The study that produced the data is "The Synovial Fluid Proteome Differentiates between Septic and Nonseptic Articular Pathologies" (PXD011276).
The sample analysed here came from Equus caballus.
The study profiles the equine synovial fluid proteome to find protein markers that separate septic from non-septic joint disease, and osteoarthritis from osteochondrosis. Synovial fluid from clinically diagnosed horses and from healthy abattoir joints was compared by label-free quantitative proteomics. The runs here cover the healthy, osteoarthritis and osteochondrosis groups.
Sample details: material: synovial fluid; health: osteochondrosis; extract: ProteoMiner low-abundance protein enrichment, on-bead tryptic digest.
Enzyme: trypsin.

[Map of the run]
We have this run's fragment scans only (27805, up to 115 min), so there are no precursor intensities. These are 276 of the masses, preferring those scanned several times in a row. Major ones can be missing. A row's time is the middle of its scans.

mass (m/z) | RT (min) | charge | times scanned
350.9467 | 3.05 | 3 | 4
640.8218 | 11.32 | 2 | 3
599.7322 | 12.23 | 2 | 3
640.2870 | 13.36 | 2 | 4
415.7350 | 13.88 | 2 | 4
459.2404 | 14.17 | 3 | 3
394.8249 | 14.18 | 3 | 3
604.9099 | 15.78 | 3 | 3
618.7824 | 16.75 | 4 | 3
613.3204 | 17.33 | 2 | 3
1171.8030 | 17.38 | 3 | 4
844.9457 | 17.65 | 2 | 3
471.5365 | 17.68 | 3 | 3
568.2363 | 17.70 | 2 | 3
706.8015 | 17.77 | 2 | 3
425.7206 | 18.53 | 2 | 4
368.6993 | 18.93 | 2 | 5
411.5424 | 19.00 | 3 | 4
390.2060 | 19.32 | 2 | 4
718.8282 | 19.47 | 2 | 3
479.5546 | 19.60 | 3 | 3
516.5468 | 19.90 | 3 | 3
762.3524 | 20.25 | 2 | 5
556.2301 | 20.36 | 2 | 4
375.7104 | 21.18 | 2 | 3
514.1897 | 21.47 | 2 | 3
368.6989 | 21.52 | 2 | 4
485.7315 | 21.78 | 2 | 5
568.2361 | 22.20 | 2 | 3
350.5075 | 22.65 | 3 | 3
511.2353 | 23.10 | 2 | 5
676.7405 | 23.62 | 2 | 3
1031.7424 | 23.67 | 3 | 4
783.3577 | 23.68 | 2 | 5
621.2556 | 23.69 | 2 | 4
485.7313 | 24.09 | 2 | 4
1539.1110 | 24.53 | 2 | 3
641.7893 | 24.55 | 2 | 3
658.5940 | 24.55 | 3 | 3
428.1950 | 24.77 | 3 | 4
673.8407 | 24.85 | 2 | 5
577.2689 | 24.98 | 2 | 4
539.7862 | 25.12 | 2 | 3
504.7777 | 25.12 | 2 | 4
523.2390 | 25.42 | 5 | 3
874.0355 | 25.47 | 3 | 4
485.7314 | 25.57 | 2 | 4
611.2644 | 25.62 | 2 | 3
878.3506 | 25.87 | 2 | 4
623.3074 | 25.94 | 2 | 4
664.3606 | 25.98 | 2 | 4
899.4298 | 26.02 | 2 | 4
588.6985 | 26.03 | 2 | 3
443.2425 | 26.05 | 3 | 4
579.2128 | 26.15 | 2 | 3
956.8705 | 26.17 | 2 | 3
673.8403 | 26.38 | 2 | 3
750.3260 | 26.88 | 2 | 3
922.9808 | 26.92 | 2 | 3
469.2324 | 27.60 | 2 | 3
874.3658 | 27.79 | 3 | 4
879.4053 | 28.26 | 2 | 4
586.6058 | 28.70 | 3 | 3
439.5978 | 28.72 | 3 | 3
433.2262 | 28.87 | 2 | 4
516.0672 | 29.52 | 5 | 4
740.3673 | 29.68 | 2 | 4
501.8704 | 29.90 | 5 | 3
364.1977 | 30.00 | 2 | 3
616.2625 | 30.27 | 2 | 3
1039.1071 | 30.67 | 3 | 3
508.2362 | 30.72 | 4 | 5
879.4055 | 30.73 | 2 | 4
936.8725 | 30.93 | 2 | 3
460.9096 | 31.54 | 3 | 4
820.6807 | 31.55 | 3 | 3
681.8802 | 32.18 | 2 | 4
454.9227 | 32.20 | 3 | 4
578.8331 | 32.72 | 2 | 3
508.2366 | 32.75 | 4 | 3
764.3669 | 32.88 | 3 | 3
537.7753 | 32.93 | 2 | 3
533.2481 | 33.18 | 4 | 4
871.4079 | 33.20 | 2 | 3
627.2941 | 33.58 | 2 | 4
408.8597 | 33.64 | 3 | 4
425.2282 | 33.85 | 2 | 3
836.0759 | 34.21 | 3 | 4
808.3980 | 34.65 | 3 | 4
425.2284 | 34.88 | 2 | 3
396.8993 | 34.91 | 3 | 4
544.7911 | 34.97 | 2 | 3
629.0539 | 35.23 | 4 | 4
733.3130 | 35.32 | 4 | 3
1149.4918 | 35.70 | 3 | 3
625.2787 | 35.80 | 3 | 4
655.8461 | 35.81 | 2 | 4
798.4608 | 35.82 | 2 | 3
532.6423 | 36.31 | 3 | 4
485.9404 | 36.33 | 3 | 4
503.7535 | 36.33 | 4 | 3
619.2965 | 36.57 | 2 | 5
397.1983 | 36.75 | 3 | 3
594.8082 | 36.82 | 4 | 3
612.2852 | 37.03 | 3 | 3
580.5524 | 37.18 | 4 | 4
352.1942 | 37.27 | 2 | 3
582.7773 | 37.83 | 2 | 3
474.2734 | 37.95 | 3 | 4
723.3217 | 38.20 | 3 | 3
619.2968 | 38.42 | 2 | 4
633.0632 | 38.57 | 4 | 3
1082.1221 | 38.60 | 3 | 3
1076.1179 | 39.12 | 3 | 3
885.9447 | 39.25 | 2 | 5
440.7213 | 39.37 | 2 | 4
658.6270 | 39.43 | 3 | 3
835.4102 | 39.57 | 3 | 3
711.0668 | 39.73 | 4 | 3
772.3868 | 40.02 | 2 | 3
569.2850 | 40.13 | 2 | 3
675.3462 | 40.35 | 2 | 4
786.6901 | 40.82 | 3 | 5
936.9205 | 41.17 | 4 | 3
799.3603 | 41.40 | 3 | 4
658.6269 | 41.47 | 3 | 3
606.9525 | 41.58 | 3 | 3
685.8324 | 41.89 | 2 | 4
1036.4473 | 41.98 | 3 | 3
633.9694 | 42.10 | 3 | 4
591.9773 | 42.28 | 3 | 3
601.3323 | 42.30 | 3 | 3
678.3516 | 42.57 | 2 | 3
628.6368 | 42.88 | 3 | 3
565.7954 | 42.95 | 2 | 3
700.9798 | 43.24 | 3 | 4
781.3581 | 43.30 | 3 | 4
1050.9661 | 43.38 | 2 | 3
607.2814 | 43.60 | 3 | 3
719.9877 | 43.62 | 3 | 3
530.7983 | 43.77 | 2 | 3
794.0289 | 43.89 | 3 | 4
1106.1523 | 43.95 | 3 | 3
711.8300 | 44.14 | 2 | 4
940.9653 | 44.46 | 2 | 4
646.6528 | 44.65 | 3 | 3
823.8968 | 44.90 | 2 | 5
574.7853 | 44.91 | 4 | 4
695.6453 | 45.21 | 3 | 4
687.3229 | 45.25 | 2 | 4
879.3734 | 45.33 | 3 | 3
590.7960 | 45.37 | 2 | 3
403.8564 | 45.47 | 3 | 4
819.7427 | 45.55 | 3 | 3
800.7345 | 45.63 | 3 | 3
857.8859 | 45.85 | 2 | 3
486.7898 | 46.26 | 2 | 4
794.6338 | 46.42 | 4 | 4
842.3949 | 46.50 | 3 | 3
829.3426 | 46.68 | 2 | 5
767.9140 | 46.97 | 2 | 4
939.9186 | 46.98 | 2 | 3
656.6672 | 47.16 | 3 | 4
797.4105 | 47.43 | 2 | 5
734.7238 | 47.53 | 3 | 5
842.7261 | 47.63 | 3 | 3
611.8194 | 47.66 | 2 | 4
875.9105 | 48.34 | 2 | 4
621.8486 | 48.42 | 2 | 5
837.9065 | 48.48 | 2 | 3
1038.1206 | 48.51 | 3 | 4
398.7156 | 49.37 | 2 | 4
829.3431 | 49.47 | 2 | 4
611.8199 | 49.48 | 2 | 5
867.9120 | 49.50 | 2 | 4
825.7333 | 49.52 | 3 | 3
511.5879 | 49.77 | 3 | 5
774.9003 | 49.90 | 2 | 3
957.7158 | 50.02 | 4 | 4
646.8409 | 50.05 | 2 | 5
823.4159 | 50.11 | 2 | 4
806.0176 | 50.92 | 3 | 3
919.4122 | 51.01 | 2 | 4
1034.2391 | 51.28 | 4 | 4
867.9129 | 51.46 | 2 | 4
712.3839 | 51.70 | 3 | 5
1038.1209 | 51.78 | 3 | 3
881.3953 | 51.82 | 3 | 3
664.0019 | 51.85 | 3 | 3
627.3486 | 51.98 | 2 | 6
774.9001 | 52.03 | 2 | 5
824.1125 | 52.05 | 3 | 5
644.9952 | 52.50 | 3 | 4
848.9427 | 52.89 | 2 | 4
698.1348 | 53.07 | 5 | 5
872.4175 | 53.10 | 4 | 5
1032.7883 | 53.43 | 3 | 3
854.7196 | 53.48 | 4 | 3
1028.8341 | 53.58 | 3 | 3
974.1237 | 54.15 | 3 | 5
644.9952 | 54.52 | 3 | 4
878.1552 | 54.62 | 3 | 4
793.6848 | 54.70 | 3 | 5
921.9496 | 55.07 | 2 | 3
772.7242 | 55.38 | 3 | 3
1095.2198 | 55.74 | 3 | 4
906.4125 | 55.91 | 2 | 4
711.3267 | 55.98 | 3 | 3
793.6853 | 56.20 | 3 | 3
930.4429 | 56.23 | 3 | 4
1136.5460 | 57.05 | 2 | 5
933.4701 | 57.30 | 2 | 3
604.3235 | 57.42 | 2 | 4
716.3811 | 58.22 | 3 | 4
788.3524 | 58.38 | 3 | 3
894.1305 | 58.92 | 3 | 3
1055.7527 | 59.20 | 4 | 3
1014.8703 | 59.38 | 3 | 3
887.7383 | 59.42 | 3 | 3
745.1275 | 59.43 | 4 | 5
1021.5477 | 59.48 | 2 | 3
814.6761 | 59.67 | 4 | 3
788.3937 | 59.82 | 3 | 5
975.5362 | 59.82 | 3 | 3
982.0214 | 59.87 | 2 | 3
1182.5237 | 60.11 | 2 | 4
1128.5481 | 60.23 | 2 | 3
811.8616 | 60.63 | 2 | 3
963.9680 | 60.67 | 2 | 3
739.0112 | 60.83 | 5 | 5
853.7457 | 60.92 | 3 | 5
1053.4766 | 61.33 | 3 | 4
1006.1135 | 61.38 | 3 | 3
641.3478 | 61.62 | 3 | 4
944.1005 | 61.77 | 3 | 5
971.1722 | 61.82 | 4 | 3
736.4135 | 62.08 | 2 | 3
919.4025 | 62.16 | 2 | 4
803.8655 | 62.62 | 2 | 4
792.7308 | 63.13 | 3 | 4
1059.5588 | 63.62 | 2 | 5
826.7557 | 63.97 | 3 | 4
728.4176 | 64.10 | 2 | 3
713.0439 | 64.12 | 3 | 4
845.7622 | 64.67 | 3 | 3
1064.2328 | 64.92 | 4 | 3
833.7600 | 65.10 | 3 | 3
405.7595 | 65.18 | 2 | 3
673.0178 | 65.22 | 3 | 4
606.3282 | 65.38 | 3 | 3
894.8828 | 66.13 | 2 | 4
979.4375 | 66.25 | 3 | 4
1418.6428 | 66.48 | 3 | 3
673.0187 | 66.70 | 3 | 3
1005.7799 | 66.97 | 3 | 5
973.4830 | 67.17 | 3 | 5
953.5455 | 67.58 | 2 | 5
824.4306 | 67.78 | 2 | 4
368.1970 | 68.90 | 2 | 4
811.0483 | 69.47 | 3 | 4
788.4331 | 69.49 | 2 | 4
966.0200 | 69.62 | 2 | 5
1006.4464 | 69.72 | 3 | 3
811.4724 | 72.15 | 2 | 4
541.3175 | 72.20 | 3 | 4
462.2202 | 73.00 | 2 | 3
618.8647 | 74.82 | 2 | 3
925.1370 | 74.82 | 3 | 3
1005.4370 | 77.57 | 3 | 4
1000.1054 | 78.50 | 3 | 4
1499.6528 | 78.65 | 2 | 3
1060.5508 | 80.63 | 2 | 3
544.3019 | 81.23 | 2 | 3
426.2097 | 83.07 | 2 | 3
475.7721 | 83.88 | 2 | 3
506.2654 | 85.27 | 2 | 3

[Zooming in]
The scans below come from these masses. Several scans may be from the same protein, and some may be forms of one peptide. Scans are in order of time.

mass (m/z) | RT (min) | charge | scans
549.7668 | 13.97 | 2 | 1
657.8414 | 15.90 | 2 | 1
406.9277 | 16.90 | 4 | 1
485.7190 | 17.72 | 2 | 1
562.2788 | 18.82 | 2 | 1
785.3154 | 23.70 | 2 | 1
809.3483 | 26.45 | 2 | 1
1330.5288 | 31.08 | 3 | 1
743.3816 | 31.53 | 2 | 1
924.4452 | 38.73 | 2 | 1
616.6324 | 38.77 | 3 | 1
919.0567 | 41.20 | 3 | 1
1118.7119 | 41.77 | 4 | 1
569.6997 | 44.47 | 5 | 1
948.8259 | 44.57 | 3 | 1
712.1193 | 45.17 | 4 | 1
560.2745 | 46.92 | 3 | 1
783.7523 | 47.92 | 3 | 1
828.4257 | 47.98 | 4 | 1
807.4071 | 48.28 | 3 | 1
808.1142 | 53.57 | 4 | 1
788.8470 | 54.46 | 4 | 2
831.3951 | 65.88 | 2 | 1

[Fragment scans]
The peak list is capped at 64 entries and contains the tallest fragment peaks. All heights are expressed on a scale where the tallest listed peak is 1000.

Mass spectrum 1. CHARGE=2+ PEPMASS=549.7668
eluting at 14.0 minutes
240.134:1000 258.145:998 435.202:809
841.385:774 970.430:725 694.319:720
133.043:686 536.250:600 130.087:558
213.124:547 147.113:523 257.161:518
Putative peptide: KEFSATC(+57.02)QK
Assignment confidence: 99%
Assigned peaks:
147.113,y1
435.202,y3
536.250,y4
694.319,y6
841.385,y7
970.430,y8
258.145,b2
130.087,y1-NH3
257.161,y2-H2O
240.134,b2-H2O
133.043,immonium C(cam)

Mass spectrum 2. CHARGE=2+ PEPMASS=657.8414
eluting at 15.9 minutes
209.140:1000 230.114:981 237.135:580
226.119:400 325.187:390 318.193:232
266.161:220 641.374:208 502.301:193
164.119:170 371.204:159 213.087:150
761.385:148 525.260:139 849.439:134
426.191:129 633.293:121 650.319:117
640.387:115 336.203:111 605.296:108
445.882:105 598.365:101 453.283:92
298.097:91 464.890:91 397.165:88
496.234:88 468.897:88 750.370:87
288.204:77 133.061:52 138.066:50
Putative peptide: HVVC(+57.02)HKPQVPN
Assignment confidence: 99%
Assigned peaks:
133.061,y1
230.114,y2
237.135,b2
336.203,b3
496.234,b4
633.293,b5
761.385,b6
213.087,y2-NH3
318.193,b3-H2O
209.140,a2
605.296,a5
226.119,int(PQ)
266.161,int(HK)
298.097,int(C(+57.02)H)
325.187,int(PQV)
397.165,int(VC(+57.02)H)
426.191,int(C(+57.02)HK)
453.283,int(KPQV)
525.260,int(VC(+57.02)HK)

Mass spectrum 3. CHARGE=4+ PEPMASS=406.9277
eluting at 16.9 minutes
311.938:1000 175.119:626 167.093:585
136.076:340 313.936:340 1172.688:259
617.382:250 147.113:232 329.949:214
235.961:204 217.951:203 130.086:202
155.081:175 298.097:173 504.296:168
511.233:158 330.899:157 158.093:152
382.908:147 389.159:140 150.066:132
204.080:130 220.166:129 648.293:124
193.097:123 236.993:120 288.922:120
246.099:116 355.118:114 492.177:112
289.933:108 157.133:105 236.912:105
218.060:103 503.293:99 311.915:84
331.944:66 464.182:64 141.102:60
Putative peptide: HC(+57.02)GHPGYPAHGC(+57.02)FK
Assignment confidence: 90%
Assigned peaks:
147.113,y1
511.233,y4
648.293,y5
298.097,b2
355.118,b3
492.177,b4
130.086,y1-NH3
464.182,a4
136.076,immonium Y

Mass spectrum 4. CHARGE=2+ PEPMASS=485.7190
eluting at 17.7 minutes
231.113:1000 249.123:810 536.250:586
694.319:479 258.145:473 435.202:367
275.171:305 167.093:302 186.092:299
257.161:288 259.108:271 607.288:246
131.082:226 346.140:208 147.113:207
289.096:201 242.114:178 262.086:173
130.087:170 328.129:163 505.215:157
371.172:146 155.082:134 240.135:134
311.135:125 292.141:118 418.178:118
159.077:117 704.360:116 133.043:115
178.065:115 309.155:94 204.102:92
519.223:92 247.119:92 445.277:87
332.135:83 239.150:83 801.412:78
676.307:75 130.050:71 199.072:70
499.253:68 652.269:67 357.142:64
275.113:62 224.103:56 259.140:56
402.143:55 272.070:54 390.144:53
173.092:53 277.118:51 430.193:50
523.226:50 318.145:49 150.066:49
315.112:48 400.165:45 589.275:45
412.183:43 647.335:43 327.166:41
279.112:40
Compared with scan 1, this peptide measures about 128.10 Da lighter. Recurring here: that scan's y1, y3, y4 and y6.
Putative peptide: EFSATC(+57.02)QK
Assignment confidence: 99%
Assigned peaks:
147.113,y1
275.171,y2
435.202,y3
536.250,y4
607.288,y5
694.319,y6
277.118,b2
130.087,y1-NH3
257.161,y2-H2O
258.145,y2-NH3
418.178,y3-NH3
519.223,y4-NH3
589.275,y5-H2O
676.307,y6-H2O
259.108,b2-H2O
346.140,b3-H2O
249.123,a2
131.082,int(SA-CO)
155.082,int(AT-H2O)
159.077,int(SA)
173.092,int(AT)
262.086,int(TC(+57.02))
289.096,int(C(+57.02)Q)
390.144,int(TC(+57.02)Q)
133.043,immonium C(cam)

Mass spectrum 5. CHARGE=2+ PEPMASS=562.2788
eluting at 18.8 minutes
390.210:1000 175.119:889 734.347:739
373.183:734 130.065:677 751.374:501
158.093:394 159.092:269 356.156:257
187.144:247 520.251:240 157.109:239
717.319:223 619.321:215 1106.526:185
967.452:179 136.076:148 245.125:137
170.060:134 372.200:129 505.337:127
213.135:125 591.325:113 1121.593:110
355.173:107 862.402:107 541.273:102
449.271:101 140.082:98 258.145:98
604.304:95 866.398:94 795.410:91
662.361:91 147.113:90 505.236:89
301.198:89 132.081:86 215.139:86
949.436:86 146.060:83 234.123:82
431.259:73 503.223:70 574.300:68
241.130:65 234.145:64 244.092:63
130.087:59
Putative peptide: RTDFVDQSR
Assignment confidence: 99%
Assigned peaks:
175.119,y1
390.210,y3
505.236,y4
604.304,y5
751.374,y6
866.398,y7
967.452,y8
373.183,b3
520.251,b4
619.321,b5
734.347,b6
862.402,b7
949.436,b8
157.109,y1-H2O
158.093,y1-NH3
245.125,y2-NH3
372.200,y3-H2O
241.130,b2-NH3
355.173,b3-H2O
356.156,b3-NH3
503.223,b4-NH3
717.319,b6-NH3
591.325,a5
244.092,int(DQ)

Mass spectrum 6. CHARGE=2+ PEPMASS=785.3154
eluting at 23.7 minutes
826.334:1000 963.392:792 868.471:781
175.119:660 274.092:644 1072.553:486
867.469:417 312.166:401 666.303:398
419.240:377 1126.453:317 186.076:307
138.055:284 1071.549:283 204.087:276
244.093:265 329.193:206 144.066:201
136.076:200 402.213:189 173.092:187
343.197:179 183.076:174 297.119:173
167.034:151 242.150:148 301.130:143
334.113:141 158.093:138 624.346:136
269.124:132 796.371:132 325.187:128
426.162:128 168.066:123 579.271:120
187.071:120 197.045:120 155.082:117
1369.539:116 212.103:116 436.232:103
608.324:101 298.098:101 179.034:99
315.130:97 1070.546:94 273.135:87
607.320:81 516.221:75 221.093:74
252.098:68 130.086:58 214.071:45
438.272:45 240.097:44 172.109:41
Putative peptide: EAGGEYHC(+57.02)SC(+57.02)PFR
Assignment confidence: 99%
Assigned peaks:
175.119,y1
419.240,y3
579.271,y4
666.303,y5
826.334,y6
963.392,y7
1126.453,y8
1369.539,y11
315.130,b4
158.093,y1-NH3
402.213,y3-NH3
183.076,b2-H2O
240.097,b3-H2O
297.119,b4-H2O
426.162,b5-H2O
173.092,a2
187.071,int(GE)
244.093,int(GGE)
273.135,int(YH-CO)
298.098,int(HC(+57.02))
301.130,int(YH)
136.076,immonium Y

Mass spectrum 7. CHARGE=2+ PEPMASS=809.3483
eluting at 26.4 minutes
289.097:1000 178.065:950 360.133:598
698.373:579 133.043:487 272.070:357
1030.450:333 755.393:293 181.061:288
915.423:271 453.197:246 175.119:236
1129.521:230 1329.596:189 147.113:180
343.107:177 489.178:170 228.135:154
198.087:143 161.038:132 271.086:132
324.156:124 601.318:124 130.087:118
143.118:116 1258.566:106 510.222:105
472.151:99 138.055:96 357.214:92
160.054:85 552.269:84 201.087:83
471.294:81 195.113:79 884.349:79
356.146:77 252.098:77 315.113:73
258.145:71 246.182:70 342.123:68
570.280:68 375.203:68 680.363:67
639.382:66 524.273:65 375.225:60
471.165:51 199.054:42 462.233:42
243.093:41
Putative peptide: C(+57.02)QAEVDC(+57.02)GPPEEVK
Assignment confidence: 99%
Assigned peaks:
147.113,y1
246.182,y2
375.225,y3
601.318,y5
698.373,y6
755.393,y7
915.423,y8
1030.450,y9
1129.521,y10
1258.566,y11
1329.596,y12
289.097,b2
360.133,b3
489.178,b4
130.087,y1-NH3
357.214,y3-H2O
680.363,y6-H2O
271.086,b2-H2O
272.070,b2-NH3
342.123,b3-H2O
343.107,b3-NH3
471.165,b4-H2O
472.151,b4-NH3
133.043,a1
195.113,int(PP)
201.087,int(AE)
315.113,int(C(+57.02)GP)
324.156,int(PPE)
356.146,int(PEE)
453.197,int(PPEE)
552.269,int(PPEEV)

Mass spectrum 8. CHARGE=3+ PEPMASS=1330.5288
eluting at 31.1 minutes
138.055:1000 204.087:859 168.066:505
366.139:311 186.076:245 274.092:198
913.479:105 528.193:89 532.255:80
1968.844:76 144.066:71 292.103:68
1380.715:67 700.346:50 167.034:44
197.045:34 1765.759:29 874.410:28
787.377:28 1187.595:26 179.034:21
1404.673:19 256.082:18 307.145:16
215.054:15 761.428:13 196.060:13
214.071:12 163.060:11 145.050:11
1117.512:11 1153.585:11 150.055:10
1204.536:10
Putative peptide: LSC(+57.02)NSSGWSSPAPQC(+57.02)K with an N-glycan of about 2223 Da, composition not settled, taking the precursor as the M+1 isotope peak
Assignment confidence: 90%
Assigned peaks:
307.145,y2
532.255,y4
700.346,y6
787.377,y7
874.410,y8
1117.512,y10
1204.536,y11
138.055,HexNAc fragment
144.066,HexNAc fragment
168.066,HexNAc-2H2O
186.076,HexNAc-H2O
204.087,HexNAc
366.139,HexHexNAc
528.193,Hex2HexNAc
1765.759,Y0
1968.844,Y1

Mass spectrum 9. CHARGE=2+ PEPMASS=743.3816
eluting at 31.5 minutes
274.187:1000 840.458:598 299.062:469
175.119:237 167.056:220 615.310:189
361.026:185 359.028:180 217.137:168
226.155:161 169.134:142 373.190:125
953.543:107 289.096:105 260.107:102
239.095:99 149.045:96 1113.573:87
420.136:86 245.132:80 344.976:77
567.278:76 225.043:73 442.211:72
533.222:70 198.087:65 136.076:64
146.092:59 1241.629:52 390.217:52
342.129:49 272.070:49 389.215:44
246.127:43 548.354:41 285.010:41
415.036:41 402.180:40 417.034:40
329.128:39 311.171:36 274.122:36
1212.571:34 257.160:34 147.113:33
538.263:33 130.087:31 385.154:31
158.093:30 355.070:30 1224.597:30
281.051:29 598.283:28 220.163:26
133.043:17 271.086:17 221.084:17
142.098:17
Putative peptide: IMQC(+57.02)LPKPEDVR
Assignment confidence: 99%
Assigned peaks:
175.119,y1
274.187,y2
389.215,y3
615.310,y5
840.458,y7
953.543,y8
1113.573,y9
1241.629,y10
245.132,b2
373.190,b3
533.222,b4
1212.571,b10
158.093,y1-NH3
257.160,y2-NH3
598.283,y5-NH3
1224.597,y10-NH3
217.137,a2
226.155,int(PK)
246.127,int(C(+57.02)L-CO)
260.107,int(MQ)
274.122,int(C(+57.02)L)
289.096,int(QC(+57.02))
342.129,int(PED)
402.180,int(QC(+57.02)L)
420.136,int(MQC(+57.02))
567.278,int(PKPED)
133.043,immonium C(cam)

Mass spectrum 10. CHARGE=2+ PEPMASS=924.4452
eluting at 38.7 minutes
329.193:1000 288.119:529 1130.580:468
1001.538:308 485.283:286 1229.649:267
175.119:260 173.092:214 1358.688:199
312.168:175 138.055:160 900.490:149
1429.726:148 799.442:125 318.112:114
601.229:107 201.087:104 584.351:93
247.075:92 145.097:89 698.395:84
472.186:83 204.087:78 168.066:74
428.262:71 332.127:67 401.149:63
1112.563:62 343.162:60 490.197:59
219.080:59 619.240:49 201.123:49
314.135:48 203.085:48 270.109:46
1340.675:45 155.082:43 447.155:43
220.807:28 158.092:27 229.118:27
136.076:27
Putative peptide: TADMAEVETTTNVGVPGR
Assignment confidence: 99%
Assigned peaks:
175.119,y1
329.193,y3
428.262,y4
485.283,y5
584.351,y6
698.395,y7
799.442,y8
900.490,y9
1001.538,y10
1130.580,y11
1229.649,y12
1358.688,y13
1429.726,y14
173.092,b2
288.119,b3
490.197,b5
619.240,b6
158.092,y1-NH3
312.168,y3-NH3
1112.563,y11-H2O
1340.675,y13-H2O
155.082,b2-H2O
270.109,b3-H2O
401.149,b4-H2O
472.186,b5-H2O
601.229,b6-H2O
145.097,a2
201.087,int(AE)
201.123,int(EV-CO)
203.085,int(MA)
219.080,int(DM-CO)
229.118,int(EV)
247.075,int(DM)
318.112,int(ADM)
332.127,int(MAE)
447.155,int(DMAE)

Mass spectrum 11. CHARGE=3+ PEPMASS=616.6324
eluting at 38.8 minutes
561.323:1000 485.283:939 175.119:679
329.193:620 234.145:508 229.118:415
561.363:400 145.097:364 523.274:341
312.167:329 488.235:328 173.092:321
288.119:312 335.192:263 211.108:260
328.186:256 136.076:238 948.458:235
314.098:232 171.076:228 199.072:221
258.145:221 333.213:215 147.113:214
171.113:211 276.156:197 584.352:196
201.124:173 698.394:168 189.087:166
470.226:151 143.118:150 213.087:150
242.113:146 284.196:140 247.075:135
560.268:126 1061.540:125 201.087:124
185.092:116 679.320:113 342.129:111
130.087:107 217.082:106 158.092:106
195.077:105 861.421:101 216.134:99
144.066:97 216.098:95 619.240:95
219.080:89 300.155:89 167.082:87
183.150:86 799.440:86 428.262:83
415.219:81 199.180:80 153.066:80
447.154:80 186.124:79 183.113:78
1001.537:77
The same neutral mass as scan 10, in a different charge state and at about the same time. Shared peaks include that scan's y1, y3, y4, y5, y6, y7, y8 and y10.
Putative peptide: TADMAEVETTTNVGVPGR
Assignment confidence: 99%
Assigned peaks:
175.119,y1
329.193,y3
428.262,y4
485.283,y5
584.352,y6
698.394,y7
799.440,y8
1001.537,y10
173.092,b2
288.119,b3
619.240,b6
158.092,y1-NH3
312.167,y3-NH3
145.097,a2
300.155,int(AEV)
447.154,int(DMAE)

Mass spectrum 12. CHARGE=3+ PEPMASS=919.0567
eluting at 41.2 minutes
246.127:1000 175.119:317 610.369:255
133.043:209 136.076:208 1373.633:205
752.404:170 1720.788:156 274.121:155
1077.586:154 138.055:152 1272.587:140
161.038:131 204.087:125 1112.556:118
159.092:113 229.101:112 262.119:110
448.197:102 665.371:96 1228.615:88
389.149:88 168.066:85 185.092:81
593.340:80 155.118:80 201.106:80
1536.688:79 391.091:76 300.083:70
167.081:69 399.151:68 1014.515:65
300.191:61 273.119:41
Putative peptide: C(+57.02)IDDC(+57.02)VTGNPSYTC(+57.02)SC(+57.02)LSGFTGKR
Assignment confidence: 90%
Assigned peaks:
175.119,y1
665.371,y6
752.404,y7
1112.556,y10
1272.587,y11
1373.633,y12
1536.688,y13
1720.788,y15
274.121,b2
389.149,b3
133.043,a1
246.127,a2
167.081,int(PS-H2O)
185.092,int(PS)
273.119,int(TGN)
391.091,int(DDC(+57.02))
136.076,immonium Y

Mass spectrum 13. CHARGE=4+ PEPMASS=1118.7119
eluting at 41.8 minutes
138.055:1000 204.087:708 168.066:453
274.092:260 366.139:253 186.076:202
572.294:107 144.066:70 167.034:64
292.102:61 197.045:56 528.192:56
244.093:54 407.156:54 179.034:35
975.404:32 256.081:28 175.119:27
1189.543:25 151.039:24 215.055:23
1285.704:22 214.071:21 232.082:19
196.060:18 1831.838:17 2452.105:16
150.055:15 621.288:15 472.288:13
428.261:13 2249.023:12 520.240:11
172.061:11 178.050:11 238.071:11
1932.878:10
Putative peptide: DQYITPENVTIQC(+57.02)DPHYR, glycosylated (about 2223 Da of glycan, composition uncertain)
Assignment confidence: 90%
Assigned peaks:
175.119,y1
572.294,y4
975.404,y7
1189.543,y9
244.093,b2
407.156,b3
520.240,b4
621.288,b5
138.055,HexNAc fragment
144.066,HexNAc fragment
168.066,HexNAc-2H2O
186.076,HexNAc-H2O
204.087,HexNAc
366.139,HexHexNAc
528.192,Hex2HexNAc
2249.023,Y0
2452.105,Y1

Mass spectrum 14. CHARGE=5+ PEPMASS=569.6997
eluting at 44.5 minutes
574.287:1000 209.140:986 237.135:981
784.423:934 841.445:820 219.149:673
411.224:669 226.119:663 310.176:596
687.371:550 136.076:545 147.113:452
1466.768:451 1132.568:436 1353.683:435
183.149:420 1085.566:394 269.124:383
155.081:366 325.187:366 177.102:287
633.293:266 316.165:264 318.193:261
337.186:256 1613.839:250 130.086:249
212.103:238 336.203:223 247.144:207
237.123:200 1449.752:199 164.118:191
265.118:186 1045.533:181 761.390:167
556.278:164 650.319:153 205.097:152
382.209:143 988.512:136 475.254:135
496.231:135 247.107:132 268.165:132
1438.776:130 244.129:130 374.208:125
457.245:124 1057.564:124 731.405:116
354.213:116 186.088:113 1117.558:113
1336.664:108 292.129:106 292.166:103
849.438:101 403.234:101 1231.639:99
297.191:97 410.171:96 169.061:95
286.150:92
Compared with scan 2, the neutral mass is about 1529.79 Da heavier. Shared peaks include scan 2's b2, b3, b4, b5 and b6.
Putative peptide: HVVC(+57.02)HKPQVPNGIFVSGFGPLYTYK
Assignment confidence: 99%
Assigned peaks:
147.113,y1
310.176,y2
411.224,y3
574.287,y4
687.371,y5
784.423,y6
841.445,y7
988.512,y8
1045.533,y9
1132.568,y10
1231.639,y11
237.135,b2
336.203,b3
496.231,b4
633.293,b5
761.390,b6
1085.566,b9
1353.683,b12
1466.768,b13
1613.839,b14
130.086,y1-NH3
292.166,y2-H2O
556.278,y4-H2O
318.193,b3-H2O
1336.664,b12-NH3
1449.752,b13-NH3
209.140,a2
1438.776,a13
155.081,int(GP)
177.102,int(GF-CO)
205.097,int(GF)
212.103,int(PN)
219.149,int(FV-CO)
226.119,int(PQ)
237.123,int(YT-CO)
244.129,int(VSG)
247.107,int(YT-H2O)
247.144,int(FV)
265.118,int(YT)
268.165,int(GPL)
269.124,int(PNG)
292.129,int(SGF)
325.187,int(PQV)
354.213,int(KPQ)
374.208,int(PLY)
382.209,int(PNGI)
475.254,int(PLYT)
136.076,immonium Y

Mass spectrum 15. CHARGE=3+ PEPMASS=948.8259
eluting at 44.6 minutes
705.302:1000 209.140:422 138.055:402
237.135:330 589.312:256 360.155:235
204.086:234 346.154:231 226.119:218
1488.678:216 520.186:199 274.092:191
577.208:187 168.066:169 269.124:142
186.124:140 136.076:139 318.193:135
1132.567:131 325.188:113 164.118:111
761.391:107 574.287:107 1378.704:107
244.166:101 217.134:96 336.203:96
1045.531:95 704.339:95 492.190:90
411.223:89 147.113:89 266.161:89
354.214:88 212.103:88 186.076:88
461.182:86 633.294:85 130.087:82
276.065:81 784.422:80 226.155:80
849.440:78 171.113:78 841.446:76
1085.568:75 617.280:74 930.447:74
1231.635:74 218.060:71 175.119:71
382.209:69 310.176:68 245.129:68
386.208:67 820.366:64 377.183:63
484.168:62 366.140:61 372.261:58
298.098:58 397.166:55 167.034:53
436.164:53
Same neutral mass as scan 14, in a different charge state and at about the same time. The peaks in common include that scan's y2, y3, y4, y6, y7, y9, y10 and y11.
Putative peptide: HVVC(+57.02)HKPQVPNGIFVSGFGPLYTYK
Assignment confidence: 99%
Assigned peaks:
147.113,y1
310.176,y2
411.223,y3
574.287,y4
784.422,y6
841.446,y7
1045.531,y9
1132.567,y10
1231.635,y11
1378.704,y12
237.135,b2
336.203,b3
633.294,b5
761.391,b6
1085.568,b9
130.087,y1-NH3
318.193,b3-H2O
209.140,a2
269.124,int(PNG)
325.188,int(PQV)
354.214,int(KPQ)
382.209,int(PNGI)
397.166,int(VC(+57.02)H)
136.076,immonium Y

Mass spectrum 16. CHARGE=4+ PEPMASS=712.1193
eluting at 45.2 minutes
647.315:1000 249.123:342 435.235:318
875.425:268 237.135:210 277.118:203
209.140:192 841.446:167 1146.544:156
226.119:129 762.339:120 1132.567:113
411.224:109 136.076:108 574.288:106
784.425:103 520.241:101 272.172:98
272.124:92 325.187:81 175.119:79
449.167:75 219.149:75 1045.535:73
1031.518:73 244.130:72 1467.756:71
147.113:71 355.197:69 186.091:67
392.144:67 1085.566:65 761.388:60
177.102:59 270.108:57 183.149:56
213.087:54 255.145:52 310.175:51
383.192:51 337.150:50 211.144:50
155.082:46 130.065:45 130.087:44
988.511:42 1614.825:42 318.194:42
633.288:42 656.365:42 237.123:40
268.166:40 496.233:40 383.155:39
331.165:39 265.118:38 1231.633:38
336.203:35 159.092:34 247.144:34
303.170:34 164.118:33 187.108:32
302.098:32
Compared with scan 14, the neutral mass is about 0.99 Da heavier. The peaks in common include scan 14's y3, y4, y6, y7, y8, y9, y10 and y11. Shifted by that mass: that scan's b13 to 1467.756, b14 to 1614.825.
Putative peptide: HVVC(+57.02)HKPQVPN(+0.98)GIFVSGFGPLYTYK
Assignment confidence: 90%
Assigned peaks:
147.113,y1
310.175,y2
411.224,y3
574.288,y4
784.425,y6
841.446,y7
988.511,y8
1045.535,y9
1132.567,y10
1231.633,y11
237.135,b2
336.203,b3
496.233,b4
633.288,b5
761.388,b6
1085.566,b9
1467.756,b13
1614.825,b14
1031.518,b19^2+
130.087,y1-NH3
318.194,b3-H2O
209.140,a2
226.119,int(VSG-H2O)
244.130,int(VSG)
268.166,int(GPL)
270.108,int(PN(+0.98)G)
325.187,int(PQV)
383.192,int(PN(+0.98)GI)
136.076,immonium Y

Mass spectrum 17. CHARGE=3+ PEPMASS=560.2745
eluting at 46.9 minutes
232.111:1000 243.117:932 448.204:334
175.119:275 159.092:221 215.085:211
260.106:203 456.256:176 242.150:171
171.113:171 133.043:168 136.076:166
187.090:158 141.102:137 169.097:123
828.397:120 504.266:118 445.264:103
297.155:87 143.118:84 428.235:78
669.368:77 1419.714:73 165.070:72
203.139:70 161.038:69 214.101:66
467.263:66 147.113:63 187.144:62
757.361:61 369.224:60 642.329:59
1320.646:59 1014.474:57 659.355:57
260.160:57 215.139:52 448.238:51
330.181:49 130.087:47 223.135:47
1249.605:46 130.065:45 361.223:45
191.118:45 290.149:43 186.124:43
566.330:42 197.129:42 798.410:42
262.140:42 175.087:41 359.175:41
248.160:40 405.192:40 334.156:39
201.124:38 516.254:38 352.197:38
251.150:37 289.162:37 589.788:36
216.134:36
Putative peptide: C(+57.02)VVAAFWADVDNRR
Assignment confidence: 99%
Assigned peaks:
175.119,y1
445.264,y3
223.135,y3^2+
659.355,y5
330.181,y5^2+
516.254,y8^2+
589.788,y9^2+
1249.605,y10
1320.646,y11
1419.714,y12
260.106,b2
359.175,b3
428.235,y3-NH3
642.329,y5-NH3
757.361,y6-NH3
828.397,y7-NH3
1014.474,y8-NH3
133.043,a1
232.111,a2
242.150,int(VAA)
290.149,int(AAF)
405.192,int(AFW)
159.092,immonium W

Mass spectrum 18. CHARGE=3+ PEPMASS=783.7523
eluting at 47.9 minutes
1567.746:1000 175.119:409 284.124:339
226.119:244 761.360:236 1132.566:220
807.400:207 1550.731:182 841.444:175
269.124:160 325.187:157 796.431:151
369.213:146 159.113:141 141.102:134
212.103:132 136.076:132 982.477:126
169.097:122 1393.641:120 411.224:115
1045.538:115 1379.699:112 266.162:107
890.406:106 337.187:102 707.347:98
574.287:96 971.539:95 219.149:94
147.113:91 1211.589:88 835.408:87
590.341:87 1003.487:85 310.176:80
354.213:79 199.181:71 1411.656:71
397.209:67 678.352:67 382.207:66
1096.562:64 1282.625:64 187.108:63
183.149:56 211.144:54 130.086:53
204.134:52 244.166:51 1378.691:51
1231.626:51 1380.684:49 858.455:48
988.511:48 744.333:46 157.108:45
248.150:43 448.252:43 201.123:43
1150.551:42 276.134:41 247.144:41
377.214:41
Against scan 15, this peptide measures about 495.22 Da lighter. Shared peaks include that scan's y2, y3, y4, y7, y9, y10, y11 and y12. Moved by the same mass: scan 15's b6 to 266.162 (b2 here), b9 to 590.341 (b5 here).
Putative peptide: HKPQVPNGIFVSGFGPLYTYK
Assignment confidence: 99%
Assigned peaks:
147.113,y1
310.176,y2
411.224,y3
574.287,y4
841.444,y7
988.511,y8
1045.538,y9
1132.566,y10
1231.626,y11
1378.691,y12
266.162,b2
590.341,b5
858.455,b8
971.539,b9
130.086,y1-NH3
248.150,b2-H2O
269.124,int(PNG)
325.187,int(PQV)
354.213,int(KPQ)
382.207,int(PNGI)
136.076,immonium Y

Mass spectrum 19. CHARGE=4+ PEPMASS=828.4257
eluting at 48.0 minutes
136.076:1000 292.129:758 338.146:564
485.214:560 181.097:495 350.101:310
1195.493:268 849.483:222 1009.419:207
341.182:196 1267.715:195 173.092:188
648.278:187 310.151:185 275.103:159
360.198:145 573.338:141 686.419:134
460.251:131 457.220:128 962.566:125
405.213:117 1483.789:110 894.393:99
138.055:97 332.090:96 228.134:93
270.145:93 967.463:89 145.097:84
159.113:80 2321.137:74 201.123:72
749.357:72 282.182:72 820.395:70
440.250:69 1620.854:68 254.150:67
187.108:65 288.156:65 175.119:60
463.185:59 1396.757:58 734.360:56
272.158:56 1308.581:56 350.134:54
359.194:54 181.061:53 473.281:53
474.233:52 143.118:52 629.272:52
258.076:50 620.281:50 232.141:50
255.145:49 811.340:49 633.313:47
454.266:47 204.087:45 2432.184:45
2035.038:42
Putative peptide: YQLSVTAVQSAEGDQLHSEPAHLYIITSPR
Assignment confidence: 90%
Assigned peaks:
175.119,y1
460.251,y4
573.338,y5
686.419,y6
849.483,y7
962.566,y8
1267.715,y11
1396.757,y12
1483.789,y13
1620.854,y14
2321.137,y21
292.129,b2
405.213,b3
255.145,y2-NH3
2432.184,y22-NH3
275.103,b2-NH3
474.233,b4-H2O
254.150,int(VTA-H2O)
270.145,int(SVT-H2O)
272.158,int(VTA)
288.156,int(SVT)
359.194,int(SVTA)
136.076,immonium Y
Probable co-eluting peptide: DSM(+15.99)IWDC(+57.02)TC(+57.02)IGAGR (2+, m/z 829.34): y2 232.141, b3 350.101, y4 360.198, b4 463.185, y5 473.281, y6 633.313, y7 734.360, y8 894.393, y9 1009.419, y10 1195.493, y11 1308.581

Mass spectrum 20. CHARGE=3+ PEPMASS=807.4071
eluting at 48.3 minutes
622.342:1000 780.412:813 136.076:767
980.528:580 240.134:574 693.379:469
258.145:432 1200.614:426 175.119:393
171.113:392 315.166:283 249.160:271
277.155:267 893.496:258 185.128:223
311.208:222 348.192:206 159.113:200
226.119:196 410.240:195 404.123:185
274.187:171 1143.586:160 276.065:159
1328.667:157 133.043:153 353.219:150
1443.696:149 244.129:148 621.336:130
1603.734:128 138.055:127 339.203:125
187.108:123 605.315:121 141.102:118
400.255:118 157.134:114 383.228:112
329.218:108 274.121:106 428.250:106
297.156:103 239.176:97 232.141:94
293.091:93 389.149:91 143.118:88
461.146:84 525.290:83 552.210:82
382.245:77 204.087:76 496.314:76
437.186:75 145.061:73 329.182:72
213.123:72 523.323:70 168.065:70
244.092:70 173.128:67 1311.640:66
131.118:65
Putative peptide: LGSVALYLC(+57.02)DQGYSLSAPNHVR
Assignment confidence: 99%
Assigned peaks:
175.119,y1
274.187,y2
525.290,y4
622.342,y5
693.379,y6
780.412,y7
893.496,y8
980.528,y9
1143.586,y10
1200.614,y11
1328.667,y12
1443.696,y13
1603.734,y14
171.113,b2
258.145,b3
428.250,b5
605.315,y5-NH3
1311.640,y12-NH3
240.134,b3-H2O
339.203,b4-H2O
410.240,b5-H2O
523.323,b6-H2O
143.118,a2
400.255,a5
145.061,int(GS)
157.134,int(AL-CO)
159.113,int(SV-CO)
185.128,int(AL)
187.108,int(SV)
226.119,int(GSV-H2O)
244.092,int(DQ)
244.129,int(GSV)
249.160,int(LY-CO)
274.121,int(LC(+57.02))
276.065,int(C(+57.02)D)
277.155,int(LY)
315.166,int(GSVA)
348.192,int(ALY)
389.149,int(LC(+57.02)D)
404.123,int(C(+57.02)DQ)
437.186,int(YLC(+57.02))
461.146,int(C(+57.02)DQG)
552.210,int(YLC(+57.02)D)
133.043,immonium C(cam)
136.076,immonium Y

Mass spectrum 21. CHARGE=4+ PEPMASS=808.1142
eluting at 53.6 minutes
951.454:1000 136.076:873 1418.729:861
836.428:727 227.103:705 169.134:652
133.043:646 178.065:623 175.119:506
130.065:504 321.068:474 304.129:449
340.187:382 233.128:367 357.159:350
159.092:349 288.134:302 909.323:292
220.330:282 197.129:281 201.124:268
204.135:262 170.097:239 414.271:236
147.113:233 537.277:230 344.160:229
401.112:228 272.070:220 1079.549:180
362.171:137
Putative peptide: WTPYTEC(+57.02)EEVC(+57.02)C(+57.02)PVPELKN(+0.98)GEIFSQR
Assignment confidence: 90%
Assigned peaks:
175.119,y1
537.277,y4
836.428,y7
951.454,y8
1079.549,y9
1418.729,y12
288.134,b2
340.187,int(PEL)
344.160,int(TPY-H2O)
357.159,int(C(+57.02)PV)
362.171,int(TPY)
133.043,immonium C(cam)
136.076,immonium Y
159.092,immonium W

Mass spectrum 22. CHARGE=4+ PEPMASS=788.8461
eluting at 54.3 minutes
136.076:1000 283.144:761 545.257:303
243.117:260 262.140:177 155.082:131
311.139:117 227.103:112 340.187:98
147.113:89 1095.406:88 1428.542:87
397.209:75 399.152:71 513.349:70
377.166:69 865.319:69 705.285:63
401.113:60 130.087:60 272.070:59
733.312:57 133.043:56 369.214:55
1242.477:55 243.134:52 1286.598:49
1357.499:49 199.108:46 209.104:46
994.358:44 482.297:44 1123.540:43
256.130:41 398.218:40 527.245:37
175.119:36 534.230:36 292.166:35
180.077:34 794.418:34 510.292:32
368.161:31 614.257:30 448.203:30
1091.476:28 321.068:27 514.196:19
Putative peptide: unidentified

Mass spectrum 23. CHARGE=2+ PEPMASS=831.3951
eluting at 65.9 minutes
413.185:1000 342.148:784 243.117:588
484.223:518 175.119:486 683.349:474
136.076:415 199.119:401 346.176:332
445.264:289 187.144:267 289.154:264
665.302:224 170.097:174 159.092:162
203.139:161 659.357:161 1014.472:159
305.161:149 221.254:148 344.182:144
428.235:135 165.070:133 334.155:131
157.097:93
Putative peptide: C(+39.99)VVAAFWADVDNRR
Assignment confidence: 40%
Assigned peaks:
175.119,y1
445.264,y3
659.357,y5
342.148,b3
413.185,b4
484.223,b5
428.235,y3-NH3
1014.472,y8-NH3
334.155,int(FW)
159.092,immonium W

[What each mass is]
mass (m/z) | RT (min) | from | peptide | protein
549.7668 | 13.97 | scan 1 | KEFSATC(+57.02)QK | C4BPA
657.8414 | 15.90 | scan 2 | HVVC(+57.02)HKPQVPN | C4BPA
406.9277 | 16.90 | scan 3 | HC(+57.02)GHPGYPAHGC(+57.02)FK | C4BPA
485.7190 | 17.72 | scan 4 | EFSATC(+57.02)QK | C4BPA
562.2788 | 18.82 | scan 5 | RTDFVDQSR | SNED1
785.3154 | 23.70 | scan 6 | EAGGEYHC(+57.02)SC(+57.02)PFR | SNED1
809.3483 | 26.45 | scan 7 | C(+57.02)QAEVDC(+57.02)GPPEEVK | SNED1
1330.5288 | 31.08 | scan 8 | LSC(+57.02)NSSGWSSPAPQC(+57.02)K plus an N-glycan near 2223 Da; its composition is open, taking the precursor as the M+1 isotope peak | C4BPA
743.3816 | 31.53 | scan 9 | IMQC(+57.02)LPKPEDVR | C4BPA
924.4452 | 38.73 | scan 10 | TADMAEVETTTNVGVPGR | SNED1
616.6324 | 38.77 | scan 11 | TADMAEVETTTNVGVPGR | SNED1
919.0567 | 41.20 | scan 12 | C(+57.02)IDDC(+57.02)VTGNPSYTC(+57.02)SC(+57.02)LSGFTGKR | SNED1
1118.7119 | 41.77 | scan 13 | DQYITPENVTIQC(+57.02)DPHYR, glycosylated (about 2223 Da of glycan, composition uncertain) | C4BPA
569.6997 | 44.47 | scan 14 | HVVC(+57.02)HKPQVPNGIFVSGFGPLYTYK | C4BPA
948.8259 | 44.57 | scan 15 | HVVC(+57.02)HKPQVPNGIFVSGFGPLYTYK | C4BPA
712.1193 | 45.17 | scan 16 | HVVC(+57.02)HKPQVPN(+0.98)GIFVSGFGPLYTYK | C4BPA
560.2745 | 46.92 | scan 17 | C(+57.02)VVAAFWADVDNRR | SNED1
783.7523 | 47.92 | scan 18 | HKPQVPNGIFVSGFGPLYTYK | C4BPA
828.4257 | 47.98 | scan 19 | YQLSVTAVQSAEGDQLHSEPAHLYIITSPR | SNED1
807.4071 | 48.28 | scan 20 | LGSVALYLC(+57.02)DQGYSLSAPNHVR | SNED1
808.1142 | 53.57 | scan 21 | WTPYTEC(+57.02)EEVC(+57.02)C(+57.02)PVPELKN(+0.98)GEIFSQR | C4BPA
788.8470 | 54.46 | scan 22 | unassigned | -
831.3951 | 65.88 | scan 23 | C(+39.99)VVAAFWADVDNRR (only a guess) | SNED1, if the peptide is right

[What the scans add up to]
- Scans 1, 2, 3, 4, 8, 9, 13, 14, 15, 16, 18 and 21: 10 peptides of Complement component 4 binding protein alpha (C4BPA, A0A3Q2HVB6). These scans cover residues 80-93, 354-378, 474-499, 523-531, 583-598, 616-633 and 672-683 of its 714 residues.
- Scans 5, 6, 7, 10, 11, 12, 17, 19 and 20: 8 peptides of Sushi, nidogen and EGF-like domain-containing protein 1 (SNED1, F6RXB8). These scans cover residues 99-112, 233-250, 284-307, 604-616, 699-712, 723-744, 961-969 and 1177-1206 of its 1421 residues. Scan 23 may belong here too.